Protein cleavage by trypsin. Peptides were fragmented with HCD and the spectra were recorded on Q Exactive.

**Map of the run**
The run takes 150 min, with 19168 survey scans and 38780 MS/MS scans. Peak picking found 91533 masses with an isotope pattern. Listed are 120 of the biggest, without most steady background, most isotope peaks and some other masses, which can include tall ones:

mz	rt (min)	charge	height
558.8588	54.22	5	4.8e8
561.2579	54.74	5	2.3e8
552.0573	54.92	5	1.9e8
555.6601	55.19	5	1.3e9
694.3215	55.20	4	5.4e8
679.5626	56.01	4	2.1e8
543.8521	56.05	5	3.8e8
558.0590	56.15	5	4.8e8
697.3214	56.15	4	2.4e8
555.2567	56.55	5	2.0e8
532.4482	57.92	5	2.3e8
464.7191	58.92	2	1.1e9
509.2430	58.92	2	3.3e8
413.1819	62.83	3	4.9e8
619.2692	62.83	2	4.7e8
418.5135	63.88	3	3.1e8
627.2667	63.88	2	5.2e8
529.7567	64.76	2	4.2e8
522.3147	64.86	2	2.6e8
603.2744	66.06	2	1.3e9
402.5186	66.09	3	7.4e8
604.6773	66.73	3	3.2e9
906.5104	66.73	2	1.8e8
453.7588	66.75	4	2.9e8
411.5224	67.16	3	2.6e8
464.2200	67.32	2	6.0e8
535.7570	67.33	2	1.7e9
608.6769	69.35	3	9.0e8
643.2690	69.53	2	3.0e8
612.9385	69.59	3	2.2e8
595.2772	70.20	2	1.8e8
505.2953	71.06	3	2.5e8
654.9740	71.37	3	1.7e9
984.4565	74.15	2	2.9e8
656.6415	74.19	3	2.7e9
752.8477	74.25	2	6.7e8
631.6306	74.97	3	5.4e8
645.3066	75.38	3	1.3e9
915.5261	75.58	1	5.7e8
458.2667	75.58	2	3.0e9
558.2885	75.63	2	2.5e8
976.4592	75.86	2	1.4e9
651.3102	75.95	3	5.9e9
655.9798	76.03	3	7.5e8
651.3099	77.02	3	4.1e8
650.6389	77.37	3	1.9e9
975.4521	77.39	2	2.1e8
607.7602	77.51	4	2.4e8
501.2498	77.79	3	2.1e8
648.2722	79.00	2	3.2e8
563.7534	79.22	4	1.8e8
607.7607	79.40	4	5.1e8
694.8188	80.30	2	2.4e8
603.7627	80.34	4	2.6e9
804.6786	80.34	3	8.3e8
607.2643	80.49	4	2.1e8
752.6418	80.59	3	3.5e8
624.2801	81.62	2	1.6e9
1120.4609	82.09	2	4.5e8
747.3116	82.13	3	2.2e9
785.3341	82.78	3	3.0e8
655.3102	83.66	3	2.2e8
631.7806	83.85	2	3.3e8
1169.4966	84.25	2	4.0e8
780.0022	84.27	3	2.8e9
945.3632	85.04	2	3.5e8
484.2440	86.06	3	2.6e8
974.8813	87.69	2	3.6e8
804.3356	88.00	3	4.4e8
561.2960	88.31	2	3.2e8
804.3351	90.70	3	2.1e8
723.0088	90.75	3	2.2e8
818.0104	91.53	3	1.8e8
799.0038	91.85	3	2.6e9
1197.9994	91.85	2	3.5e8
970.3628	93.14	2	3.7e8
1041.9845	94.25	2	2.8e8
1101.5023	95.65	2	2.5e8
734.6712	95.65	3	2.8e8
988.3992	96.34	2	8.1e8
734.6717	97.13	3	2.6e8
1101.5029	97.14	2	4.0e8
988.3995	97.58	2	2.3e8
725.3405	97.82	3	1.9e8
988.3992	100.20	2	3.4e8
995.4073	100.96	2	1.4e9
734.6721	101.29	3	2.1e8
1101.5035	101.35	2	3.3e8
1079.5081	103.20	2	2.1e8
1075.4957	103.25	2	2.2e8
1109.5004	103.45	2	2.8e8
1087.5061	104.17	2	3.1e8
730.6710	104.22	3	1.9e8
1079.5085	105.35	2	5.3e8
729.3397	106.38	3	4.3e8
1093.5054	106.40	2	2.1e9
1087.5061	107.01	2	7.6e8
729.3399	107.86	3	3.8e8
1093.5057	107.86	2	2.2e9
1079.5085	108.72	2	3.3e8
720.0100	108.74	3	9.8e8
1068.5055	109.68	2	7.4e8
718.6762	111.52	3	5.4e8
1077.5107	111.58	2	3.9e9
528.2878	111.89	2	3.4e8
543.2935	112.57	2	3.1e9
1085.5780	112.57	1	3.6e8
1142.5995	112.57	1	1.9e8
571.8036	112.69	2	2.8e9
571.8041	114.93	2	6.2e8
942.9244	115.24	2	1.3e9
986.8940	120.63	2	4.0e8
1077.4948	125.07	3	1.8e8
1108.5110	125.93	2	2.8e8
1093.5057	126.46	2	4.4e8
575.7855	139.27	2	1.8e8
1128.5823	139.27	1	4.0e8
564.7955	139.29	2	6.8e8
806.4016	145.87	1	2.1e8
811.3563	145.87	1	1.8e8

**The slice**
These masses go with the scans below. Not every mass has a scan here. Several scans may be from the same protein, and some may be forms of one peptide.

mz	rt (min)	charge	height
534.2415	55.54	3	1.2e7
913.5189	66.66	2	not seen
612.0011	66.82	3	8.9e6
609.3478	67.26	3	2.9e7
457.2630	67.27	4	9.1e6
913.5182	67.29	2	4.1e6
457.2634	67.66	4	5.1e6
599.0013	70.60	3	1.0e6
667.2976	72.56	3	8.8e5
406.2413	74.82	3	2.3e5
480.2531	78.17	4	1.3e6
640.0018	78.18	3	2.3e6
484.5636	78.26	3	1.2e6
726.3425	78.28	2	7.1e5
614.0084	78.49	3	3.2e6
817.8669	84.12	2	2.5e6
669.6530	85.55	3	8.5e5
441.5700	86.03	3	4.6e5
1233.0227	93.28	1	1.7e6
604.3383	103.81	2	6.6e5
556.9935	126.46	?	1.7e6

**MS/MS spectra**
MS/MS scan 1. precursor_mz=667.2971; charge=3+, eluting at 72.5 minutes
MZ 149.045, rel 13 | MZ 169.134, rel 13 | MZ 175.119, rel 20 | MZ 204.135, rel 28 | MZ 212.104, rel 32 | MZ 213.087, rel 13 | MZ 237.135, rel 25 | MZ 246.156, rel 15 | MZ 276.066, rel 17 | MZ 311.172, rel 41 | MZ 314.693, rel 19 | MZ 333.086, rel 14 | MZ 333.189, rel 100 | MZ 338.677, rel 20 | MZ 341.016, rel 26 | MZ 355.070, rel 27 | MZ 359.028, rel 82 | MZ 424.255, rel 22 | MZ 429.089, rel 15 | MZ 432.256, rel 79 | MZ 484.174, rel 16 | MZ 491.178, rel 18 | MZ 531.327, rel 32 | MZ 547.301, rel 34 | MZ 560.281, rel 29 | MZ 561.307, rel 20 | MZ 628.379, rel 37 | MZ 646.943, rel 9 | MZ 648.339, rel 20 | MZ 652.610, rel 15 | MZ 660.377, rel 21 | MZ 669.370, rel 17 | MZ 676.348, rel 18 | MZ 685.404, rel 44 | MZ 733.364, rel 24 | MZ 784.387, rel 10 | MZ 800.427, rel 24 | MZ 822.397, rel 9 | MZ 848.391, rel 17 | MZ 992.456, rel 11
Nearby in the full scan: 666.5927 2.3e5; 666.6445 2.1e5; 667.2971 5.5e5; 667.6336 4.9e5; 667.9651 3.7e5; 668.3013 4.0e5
Proposed peptide: RSC[Carbamidomethyl]REGVC[Carbamidomethyl]GSDGLNMNGK as its M+3 isotope
Chance of being right: 0.60
Fragment ions: 560.28 (b4), 204.14 (y2), 733.36 (y7), 338.68 (y6²⁺), 676.35 (y6), 848.39 (y8), 992.46 (y10)

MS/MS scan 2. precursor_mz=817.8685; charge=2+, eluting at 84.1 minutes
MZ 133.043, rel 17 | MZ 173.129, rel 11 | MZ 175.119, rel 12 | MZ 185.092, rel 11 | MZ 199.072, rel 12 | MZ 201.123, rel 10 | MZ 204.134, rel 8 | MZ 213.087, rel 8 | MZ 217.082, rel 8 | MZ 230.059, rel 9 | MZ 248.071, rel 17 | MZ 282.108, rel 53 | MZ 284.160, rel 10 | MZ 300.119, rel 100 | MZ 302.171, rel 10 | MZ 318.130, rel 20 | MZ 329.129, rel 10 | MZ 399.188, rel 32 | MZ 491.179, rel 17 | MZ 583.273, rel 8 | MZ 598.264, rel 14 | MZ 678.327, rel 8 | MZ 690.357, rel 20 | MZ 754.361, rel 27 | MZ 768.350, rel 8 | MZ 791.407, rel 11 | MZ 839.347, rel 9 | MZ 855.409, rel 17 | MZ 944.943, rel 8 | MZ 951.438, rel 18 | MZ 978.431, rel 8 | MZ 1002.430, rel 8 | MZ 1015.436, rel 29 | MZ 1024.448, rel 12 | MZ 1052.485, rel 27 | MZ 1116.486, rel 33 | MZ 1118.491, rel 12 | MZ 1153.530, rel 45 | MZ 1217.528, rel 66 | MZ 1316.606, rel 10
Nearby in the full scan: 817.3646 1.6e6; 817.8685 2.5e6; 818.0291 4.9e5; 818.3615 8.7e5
Proposed peptide: ETAKSTC[Carbamidomethyl]TGVEM[Oxidation]FR as its M+2 isotope
Chance of being right: 0.85
Fragment ions: 1116.49 (y9), 1015.44 (y8), 754.36 (y6), 1052.49 (y9-CH4SO), 690.36 (y6-CH4SO), 951.44 (y8-CH4SO), 855.41 (y7), 133.04 (immonium C(cam)), 598.26 (y4), 175.12 (y1), 791.41 (y7-CH4SO), 213.09 (b2-H2O)

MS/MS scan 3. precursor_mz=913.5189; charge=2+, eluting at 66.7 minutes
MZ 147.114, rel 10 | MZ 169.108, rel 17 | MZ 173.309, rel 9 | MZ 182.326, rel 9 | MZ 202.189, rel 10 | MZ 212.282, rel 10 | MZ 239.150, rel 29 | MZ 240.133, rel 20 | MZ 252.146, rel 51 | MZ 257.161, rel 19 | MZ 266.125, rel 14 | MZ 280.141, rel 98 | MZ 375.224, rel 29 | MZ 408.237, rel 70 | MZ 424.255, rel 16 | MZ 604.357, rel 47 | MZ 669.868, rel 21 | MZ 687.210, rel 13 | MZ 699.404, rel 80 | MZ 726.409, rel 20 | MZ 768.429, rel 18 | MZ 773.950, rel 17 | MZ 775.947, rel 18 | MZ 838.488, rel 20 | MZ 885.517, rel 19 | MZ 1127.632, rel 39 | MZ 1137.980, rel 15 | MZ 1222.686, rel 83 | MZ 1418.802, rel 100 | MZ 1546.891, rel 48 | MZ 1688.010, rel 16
Proposed peptide: no peptide assigned

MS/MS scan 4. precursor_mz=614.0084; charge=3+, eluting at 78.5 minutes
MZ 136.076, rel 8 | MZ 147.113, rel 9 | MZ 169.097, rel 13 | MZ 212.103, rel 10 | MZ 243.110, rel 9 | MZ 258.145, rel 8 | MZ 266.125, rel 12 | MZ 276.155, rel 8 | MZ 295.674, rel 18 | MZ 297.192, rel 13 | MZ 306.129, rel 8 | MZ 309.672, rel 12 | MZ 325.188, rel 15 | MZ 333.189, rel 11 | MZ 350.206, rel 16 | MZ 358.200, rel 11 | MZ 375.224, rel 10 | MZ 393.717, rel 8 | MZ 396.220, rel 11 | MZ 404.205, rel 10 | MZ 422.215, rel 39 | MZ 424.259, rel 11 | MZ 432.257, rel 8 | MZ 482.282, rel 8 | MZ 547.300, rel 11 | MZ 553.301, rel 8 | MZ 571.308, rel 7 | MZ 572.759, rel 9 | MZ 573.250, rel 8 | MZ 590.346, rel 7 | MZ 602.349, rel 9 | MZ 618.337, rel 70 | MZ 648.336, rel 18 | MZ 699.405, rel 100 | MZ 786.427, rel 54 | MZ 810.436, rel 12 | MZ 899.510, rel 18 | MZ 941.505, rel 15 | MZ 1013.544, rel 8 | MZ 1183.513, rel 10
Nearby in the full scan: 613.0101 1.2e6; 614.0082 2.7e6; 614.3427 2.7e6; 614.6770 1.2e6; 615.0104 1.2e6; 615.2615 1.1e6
Proposed peptide: HQK[Formyl]PVPALNQPGGIVEK
Chance of being right: 0.65
Alternative assignments: [Formyl]-HQKPVPALNQPGGIVEK - 0.25
The peaks do not settle the modification site.
Fragment ions for the leading candidate: 699.41 (y7), 618.34 (b5), 786.43 (b7), 422.22 (b3), 899.51 (b8), 350.21 (y7²⁺), 325.19 (int. PGGI), 941.51 (y9), 169.10 (int. PA), 810.44 (y8-NH3), 309.67 (b5²⁺), 266.13 (b2), 424.26 (int. PGGIV), 358.20 (b6²⁺), 404.21 (b3-H2O), 375.22 (y3), 212.10 (int. PGG), 602.35 (y6), 147.11 (y1), 243.11 (int. NQ), 393.72 (b7²⁺), 258.15 (y2-H2O), 1013.54 (b9), 553.30 (int. PGGIVE), 276.16 (y2), 571.31 (b10²⁺)

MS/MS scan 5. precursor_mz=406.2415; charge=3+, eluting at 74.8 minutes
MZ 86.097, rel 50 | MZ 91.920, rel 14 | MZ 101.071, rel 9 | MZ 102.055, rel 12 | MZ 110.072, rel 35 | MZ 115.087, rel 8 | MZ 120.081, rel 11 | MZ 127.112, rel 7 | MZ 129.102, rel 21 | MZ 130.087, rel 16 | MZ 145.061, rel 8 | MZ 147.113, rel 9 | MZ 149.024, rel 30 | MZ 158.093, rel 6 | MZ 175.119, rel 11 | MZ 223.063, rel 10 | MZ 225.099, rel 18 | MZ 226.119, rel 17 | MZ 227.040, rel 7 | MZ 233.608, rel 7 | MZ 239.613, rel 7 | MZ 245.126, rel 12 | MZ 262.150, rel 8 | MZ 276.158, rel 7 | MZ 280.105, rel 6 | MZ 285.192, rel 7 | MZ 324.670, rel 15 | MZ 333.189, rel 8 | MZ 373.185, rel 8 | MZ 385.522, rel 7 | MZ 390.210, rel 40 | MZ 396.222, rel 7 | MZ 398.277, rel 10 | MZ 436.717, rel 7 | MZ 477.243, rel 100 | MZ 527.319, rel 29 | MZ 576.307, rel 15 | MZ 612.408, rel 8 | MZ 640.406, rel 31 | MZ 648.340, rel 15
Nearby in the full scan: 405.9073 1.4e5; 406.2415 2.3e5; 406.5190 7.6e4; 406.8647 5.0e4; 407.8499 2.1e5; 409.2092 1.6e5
Proposed peptide: KGVLEIVSGASR as its M+1 isotope
Chance of being right: 0.99
Fragment ions: 477.24 (y5), 86.10 (immonium L/I), 390.21 (y4), 640.41 (b6), 527.32 (b5), 576.31 (y6), 245.13 (y2-NH3), 102.06 (immonium E), 175.12 (y1), 398.28 (b4), 373.19 (y4-NH3), 612.41 (a6), 262.15 (y2), 145.06 (int. SG), 333.19 (y3), 285.19 (b3), 158.09 (y1-NH3)

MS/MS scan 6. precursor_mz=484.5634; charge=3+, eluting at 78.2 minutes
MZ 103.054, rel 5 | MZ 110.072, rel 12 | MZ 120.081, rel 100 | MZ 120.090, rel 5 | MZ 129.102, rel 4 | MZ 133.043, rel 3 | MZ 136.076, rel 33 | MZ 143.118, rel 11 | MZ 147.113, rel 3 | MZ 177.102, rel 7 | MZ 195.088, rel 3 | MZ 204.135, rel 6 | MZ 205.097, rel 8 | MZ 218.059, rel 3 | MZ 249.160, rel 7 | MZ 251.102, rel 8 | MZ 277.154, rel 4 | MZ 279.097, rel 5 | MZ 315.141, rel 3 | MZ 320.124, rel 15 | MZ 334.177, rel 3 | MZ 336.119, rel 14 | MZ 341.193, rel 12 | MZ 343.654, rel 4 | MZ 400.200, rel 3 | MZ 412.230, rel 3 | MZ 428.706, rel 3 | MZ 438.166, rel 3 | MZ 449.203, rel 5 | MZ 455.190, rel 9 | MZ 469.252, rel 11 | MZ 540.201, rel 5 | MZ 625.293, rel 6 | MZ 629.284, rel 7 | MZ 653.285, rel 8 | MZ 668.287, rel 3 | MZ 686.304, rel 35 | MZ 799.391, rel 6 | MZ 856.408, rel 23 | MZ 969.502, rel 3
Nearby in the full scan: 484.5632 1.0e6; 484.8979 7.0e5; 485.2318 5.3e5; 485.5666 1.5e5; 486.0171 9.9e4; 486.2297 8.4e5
Proposed peptide: FGDYLGIGC[Carbamidomethyl]GAHGK
Chance of being right: 0.99
Fragment ions: 120.08 (immonium F), 686.30 (y7), 136.08 (immonium Y), 856.41 (y9), 320.12 (b3), 336.12 (int. GDY), 341.19 (y3), 110.07 (immonium H), 469.25 (y5), 251.10 (int. DY-CO), 205.10 (b2), 653.29 (b6), 249.16 (int. YL-CO), 177.10 (a2), 629.28 (y6), 625.29 (a6), 799.39 (y8), 204.14 (y2), 279.10 (int. DY), 449.20 (int. GDYL), 277.15 (int. YL), 343.65 (y7²⁺), 129.10 (y1-H2O), 334.18 (int. YLG), 969.50 (y10), 400.20 (y8²⁺), 147.11 (y1), 315.14 (y6²⁺), 428.71 (y9²⁺), 133.04 (immonium C(cam)), 412.23 (y4), 218.06 (int. GC[Carbamidomethyl]), 195.09 (int. HG)

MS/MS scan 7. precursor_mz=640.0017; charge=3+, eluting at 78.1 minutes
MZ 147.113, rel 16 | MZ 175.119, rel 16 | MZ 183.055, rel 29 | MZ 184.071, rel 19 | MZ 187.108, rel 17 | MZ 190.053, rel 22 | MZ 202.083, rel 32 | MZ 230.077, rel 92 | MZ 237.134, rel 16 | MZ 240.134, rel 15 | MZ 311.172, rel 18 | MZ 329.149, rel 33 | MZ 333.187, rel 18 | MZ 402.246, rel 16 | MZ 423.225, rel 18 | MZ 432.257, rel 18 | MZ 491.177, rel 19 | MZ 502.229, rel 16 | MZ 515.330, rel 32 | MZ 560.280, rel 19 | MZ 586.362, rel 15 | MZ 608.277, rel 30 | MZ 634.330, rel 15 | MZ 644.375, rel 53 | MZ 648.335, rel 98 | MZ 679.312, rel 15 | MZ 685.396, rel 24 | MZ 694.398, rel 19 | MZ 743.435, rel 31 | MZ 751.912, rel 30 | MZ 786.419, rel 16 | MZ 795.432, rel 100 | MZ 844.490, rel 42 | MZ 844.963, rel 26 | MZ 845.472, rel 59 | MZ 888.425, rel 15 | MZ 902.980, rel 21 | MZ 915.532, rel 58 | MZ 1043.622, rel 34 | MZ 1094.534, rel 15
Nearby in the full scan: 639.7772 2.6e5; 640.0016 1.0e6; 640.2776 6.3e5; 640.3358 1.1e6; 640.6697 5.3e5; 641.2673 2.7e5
Proposed peptide: NDVSDSDKKATIELLNR
Chance of being right: 0.99
Fragment ions: 795.43 (y14²⁺), 230.08 (b2), 644.38 (y5), 329.15 (b3), 515.33 (y4), 202.08 (a2), 751.91 (y13²⁺), 844.96 (y15²⁺), 685.40 (y12-H2O²⁺), 694.40 (y12²⁺), 187.11 (int. VS), 402.25 (y3), 786.42 (y14-H2O²⁺), 175.12 (y1), 634.33 (parent-NH3³⁺)

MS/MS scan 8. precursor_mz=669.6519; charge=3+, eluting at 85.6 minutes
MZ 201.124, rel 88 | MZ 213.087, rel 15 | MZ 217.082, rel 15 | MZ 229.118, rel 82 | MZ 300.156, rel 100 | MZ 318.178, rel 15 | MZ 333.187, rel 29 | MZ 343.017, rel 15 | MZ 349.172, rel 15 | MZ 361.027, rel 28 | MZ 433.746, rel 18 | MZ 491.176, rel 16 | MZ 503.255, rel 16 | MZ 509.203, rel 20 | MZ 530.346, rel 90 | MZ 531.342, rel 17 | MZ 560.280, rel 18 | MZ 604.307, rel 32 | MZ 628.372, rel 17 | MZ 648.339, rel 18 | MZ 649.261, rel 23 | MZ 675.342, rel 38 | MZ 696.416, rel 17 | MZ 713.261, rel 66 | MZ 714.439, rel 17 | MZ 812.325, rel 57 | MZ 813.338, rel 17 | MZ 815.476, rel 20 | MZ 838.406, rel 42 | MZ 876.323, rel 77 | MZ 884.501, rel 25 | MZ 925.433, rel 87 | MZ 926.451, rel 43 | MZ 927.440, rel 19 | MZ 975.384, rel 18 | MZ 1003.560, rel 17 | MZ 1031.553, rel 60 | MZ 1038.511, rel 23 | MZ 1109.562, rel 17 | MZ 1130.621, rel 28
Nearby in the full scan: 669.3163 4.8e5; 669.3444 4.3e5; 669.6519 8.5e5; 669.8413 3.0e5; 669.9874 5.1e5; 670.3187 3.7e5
Proposed peptide: RIIFPSTSEVYGM[Oxidation]C[Carbamidomethyl]SDK as its M+1 isotope
Chance of being right: 0.99
Fragment ions: 530.35 (b4), 201.12 (int. EV-CO), 229.12 (int. EV), 876.32 (y7), 713.26 (y6), 1031.55 (b9), 812.33 (y7-CH4SO), 1130.62 (b10), 884.50 (b8-H2O), 649.26 (y6-CH4SO), 815.48 (b7), 509.20 (y4), 975.38 (y8), 1003.56 (a9), 696.42 (b6-H2O), 217.08 (int. SE), 349.17 (y3)

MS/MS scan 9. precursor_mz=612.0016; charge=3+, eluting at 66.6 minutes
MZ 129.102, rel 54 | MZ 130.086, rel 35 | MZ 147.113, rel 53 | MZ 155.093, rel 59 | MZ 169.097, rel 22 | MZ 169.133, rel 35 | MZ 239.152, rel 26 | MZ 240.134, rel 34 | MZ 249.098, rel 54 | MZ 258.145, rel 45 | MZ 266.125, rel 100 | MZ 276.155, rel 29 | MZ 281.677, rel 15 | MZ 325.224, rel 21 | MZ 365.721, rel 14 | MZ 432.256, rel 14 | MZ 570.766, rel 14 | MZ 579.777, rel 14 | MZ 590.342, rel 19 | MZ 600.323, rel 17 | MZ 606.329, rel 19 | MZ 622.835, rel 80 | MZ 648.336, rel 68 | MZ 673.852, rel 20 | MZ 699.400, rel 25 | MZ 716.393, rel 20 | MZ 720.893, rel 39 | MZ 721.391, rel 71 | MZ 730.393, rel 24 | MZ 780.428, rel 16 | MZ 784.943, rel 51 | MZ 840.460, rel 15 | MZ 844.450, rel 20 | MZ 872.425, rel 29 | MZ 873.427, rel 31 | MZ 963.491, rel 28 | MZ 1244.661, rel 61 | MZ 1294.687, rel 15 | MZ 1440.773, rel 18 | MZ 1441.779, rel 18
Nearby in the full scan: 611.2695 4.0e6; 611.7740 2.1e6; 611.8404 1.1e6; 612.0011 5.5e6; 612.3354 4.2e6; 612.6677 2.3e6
Proposed peptide: unidentified

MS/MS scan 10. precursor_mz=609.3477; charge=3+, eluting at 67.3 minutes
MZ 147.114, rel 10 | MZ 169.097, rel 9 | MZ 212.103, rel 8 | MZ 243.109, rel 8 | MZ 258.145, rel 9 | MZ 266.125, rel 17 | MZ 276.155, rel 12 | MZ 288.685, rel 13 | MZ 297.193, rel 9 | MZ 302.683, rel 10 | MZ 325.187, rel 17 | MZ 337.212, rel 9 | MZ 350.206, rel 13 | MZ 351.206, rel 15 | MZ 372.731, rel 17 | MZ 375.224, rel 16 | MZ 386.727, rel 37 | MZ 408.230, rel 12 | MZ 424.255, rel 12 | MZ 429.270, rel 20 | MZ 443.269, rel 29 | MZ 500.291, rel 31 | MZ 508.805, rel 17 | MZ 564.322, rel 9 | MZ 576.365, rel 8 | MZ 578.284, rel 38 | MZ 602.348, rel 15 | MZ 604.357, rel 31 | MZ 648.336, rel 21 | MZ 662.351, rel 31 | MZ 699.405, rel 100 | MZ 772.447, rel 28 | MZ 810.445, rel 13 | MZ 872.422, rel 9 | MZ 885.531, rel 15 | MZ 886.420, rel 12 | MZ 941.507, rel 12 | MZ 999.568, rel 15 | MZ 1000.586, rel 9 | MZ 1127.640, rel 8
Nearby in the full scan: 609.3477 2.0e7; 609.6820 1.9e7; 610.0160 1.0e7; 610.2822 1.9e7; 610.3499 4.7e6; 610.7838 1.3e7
Proposed peptide: HQK[Methyl]PVPALNQPGGIVEK
Chance of being right: 0.90
Fragment ions: 699.41 (y7), 386.73 (b7²⁺), 500.29 (b9²⁺), 604.36 (b5), 443.27 (b8²⁺), 772.45 (b7), 325.19 (int. PGGI), 266.13 (b2), 375.22 (y3), 602.35 (y6), 351.21 (b6²⁺), 885.53 (b8), 999.57 (b9), 350.21 (y7²⁺), 941.51 (y9), 424.26 (int. PGGIV), 276.16 (y2), 302.68 (b5²⁺), 147.11 (y1), 564.32 (b10²⁺), 169.10 (int. PA), 258.15 (y2-H2O), 243.11 (int. NQ), 212.10 (int. PGG), 1127.64 (b10), 576.37 (a5)

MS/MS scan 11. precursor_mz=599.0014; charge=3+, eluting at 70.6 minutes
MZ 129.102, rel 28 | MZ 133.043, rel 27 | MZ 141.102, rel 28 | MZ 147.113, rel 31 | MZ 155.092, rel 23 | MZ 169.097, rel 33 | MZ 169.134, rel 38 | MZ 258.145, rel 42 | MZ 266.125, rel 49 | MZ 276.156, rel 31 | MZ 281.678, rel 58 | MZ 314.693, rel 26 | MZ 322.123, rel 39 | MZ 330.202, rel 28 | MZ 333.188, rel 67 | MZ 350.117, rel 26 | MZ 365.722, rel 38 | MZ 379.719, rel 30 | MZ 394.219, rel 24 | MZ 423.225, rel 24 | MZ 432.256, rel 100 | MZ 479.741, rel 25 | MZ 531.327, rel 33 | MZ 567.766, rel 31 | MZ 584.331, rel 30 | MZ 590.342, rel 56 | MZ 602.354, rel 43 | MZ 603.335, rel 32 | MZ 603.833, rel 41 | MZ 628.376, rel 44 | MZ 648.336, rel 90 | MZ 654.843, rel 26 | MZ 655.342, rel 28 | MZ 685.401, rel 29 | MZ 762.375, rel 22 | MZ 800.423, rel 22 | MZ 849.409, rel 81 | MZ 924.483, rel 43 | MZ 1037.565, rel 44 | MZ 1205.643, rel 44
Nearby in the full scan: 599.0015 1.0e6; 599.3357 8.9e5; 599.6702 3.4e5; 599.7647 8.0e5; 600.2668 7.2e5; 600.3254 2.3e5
Relative to scan 10, the neutral mass is about 31.04 Da lighter. Recurring here: that scan's b2, y1, y2 and y6.
Proposed peptide: HQKPVPALN[Ammonia-loss]QPGGIVEK
Chance of being right: 0.65
Alternative assignments: HQKPVPALNQ[Ammonia-loss]PGGIVEK - 0.05
The peaks do not settle the modification site.
Fragment ions for the leading candidate: 590.34 (b5), 266.13 (b2), 1037.57 (y10), 1205.64 (y12), 924.48 (y9), 602.35 (y6), 258.15 (y2-H2O), 603.83 (y12²⁺ M+1), 603.34 (y12²⁺), 276.16 (y2), 147.11 (y1), 379.72 (b7²⁺), 584.33 (y6-H2O), 129.10 (y1-H2O), 394.22 (b3)

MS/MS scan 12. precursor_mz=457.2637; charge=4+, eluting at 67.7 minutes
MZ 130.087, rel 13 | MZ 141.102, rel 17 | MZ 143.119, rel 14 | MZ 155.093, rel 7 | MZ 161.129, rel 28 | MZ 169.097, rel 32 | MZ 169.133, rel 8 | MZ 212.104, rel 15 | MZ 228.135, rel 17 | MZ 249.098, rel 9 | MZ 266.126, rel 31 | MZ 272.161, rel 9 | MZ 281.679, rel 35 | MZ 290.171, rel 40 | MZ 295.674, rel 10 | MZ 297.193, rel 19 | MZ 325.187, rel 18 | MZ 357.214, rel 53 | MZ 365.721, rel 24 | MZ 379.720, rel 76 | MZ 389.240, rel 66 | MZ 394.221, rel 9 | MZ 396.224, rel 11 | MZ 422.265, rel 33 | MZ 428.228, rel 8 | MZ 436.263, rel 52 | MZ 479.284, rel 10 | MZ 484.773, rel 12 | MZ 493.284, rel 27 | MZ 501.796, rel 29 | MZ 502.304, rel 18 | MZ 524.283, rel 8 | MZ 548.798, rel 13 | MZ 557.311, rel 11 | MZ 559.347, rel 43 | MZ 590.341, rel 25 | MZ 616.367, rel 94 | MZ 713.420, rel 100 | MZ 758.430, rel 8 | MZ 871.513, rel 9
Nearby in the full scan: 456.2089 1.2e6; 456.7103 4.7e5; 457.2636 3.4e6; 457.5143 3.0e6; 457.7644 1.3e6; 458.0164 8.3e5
Proposed peptide: HQKPVPALNQPGGIVE[Methyl]K
Chance of being right: 0.75
Alternative assignments: HQKPVPALNQPGGIVEK[Methyl] - 0.15
The peaks do not settle the modification site.
Fragment ions for the leading candidate: 713.42 (y7), 616.37 (y6), 379.72 (b7²⁺), 389.24 (y3), 357.21 (y7²⁺), 436.26 (b8²⁺), 559.35 (y5), 290.17 (y2), 169.10 (int. PA), 266.13 (b2), 493.28 (b9²⁺), 590.34 (b5), 325.19 (int. PGGI), 228.14 (int. LN), 141.10 (int. PA-CO), 212.10 (int. PGG), 548.80 (b10-NH3²⁺), 130.09 (y1-NH3), 484.77 (b9-NH3²⁺), 396.22 (int. PALN), 557.31 (b10²⁺), 295.67 (b5²⁺), 272.16 (y2-H2O), 249.10 (b2-NH3), 871.51 (b8), 394.22 (b3), 758.43 (b7), 524.28 (int. PALNQ)

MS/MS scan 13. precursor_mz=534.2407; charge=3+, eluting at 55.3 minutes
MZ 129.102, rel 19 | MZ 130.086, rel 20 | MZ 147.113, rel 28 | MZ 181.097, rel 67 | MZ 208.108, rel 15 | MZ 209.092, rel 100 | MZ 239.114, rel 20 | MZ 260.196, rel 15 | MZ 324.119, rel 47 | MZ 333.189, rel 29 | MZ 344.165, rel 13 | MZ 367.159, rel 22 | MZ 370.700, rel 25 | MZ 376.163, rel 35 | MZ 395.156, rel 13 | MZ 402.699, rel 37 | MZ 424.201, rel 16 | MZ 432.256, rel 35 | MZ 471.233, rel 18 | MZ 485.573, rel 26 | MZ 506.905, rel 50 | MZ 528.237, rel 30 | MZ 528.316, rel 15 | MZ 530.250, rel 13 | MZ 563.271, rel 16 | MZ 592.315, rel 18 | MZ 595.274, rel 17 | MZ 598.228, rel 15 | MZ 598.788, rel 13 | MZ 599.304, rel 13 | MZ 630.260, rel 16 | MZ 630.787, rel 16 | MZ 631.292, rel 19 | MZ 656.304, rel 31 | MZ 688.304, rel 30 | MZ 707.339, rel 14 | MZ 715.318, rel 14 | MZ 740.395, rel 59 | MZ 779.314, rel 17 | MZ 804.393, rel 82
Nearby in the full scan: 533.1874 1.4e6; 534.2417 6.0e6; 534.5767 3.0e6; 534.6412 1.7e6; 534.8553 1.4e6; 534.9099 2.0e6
Proposed peptide: not identified

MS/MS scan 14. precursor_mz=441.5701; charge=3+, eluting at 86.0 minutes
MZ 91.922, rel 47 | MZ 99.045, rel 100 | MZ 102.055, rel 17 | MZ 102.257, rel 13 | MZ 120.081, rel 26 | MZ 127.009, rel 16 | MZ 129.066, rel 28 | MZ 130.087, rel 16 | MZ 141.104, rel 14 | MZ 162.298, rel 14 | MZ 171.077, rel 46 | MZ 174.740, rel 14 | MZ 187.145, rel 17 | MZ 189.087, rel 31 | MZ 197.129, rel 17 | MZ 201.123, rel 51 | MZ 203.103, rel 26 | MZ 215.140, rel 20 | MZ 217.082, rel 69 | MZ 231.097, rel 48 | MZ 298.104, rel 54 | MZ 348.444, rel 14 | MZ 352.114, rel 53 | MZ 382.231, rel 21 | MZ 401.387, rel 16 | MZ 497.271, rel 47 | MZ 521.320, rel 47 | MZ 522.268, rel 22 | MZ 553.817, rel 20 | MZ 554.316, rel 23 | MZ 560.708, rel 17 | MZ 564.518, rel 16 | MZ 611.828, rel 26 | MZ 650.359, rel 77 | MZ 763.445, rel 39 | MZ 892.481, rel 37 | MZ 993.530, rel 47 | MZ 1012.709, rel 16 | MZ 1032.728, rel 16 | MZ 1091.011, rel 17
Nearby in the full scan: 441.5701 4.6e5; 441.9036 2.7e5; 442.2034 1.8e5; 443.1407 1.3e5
Proposed peptide: unknown

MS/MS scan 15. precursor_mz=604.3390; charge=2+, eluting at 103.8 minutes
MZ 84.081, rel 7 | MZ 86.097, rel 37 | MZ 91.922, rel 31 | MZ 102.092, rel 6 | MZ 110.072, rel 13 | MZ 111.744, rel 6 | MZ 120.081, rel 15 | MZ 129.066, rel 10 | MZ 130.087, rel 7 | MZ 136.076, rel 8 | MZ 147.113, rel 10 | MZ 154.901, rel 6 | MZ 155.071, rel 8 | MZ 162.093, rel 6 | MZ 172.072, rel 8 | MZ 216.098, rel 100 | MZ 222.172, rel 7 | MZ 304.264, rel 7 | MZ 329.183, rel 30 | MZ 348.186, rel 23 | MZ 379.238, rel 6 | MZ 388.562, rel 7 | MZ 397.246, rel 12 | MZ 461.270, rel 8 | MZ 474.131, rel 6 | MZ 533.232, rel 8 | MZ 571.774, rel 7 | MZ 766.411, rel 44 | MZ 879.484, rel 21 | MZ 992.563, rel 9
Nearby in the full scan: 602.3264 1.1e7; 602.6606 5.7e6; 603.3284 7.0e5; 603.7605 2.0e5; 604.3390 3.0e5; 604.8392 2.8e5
Proposed peptide: TNLITGFLGSGK
Chance of being right: 0.99
Fragment ions: 216.10 (b2), 766.41 (y8), 86.10 (immonium L/I), 329.18 (b3), 348.19 (y4), 879.48 (y9), 120.08 (immonium F), 147.11 (y1), 992.56 (y10), 461.27 (y5), 130.09 (y1-NH3), 84.08 (immonium K-NH3)

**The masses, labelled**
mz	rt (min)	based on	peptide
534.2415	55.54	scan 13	not assigned
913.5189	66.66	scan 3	not assigned
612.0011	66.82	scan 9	not assigned
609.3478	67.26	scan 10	HQK[Methyl]PVPALNQPGGIVEK
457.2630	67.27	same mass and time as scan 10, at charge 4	HQK[Methyl]PVPALNQPGGIVEK
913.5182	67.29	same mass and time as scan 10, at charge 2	HQK[Methyl]PVPALNQPGGIVEK
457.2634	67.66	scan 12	HQKPVPALNQPGGIVE[Methyl]K (site uncertain)
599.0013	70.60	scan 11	HQKPVPALN[Ammonia-loss]QPGGIVEK (uncertain)
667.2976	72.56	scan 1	RSC[Carbamidomethyl]REGVC[Carbamidomethyl]GSDGLNMNGK as its M+3 isotope (uncertain)
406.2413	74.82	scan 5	KGVLEIVSGASR as its M+1 isotope
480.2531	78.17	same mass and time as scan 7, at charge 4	NDVSDSDKKATIELLNR
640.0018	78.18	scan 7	NDVSDSDKKATIELLNR
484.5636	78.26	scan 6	FGDYLGIGC[Carbamidomethyl]GAHGK
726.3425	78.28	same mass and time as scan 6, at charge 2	FGDYLGIGC[Carbamidomethyl]GAHGK
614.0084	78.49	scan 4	HQK[Formyl]PVPALNQPGGIVEK (site uncertain)
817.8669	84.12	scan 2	ETAKSTC[Carbamidomethyl]TGVEM[Oxidation]FR as its M+2 isotope
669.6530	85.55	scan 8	RIIFPSTSEVYGM[Oxidation]C[Carbamidomethyl]SDK as its M+1 isotope
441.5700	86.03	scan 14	not assigned
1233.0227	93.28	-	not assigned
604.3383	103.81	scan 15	TNLITGFLGSGK
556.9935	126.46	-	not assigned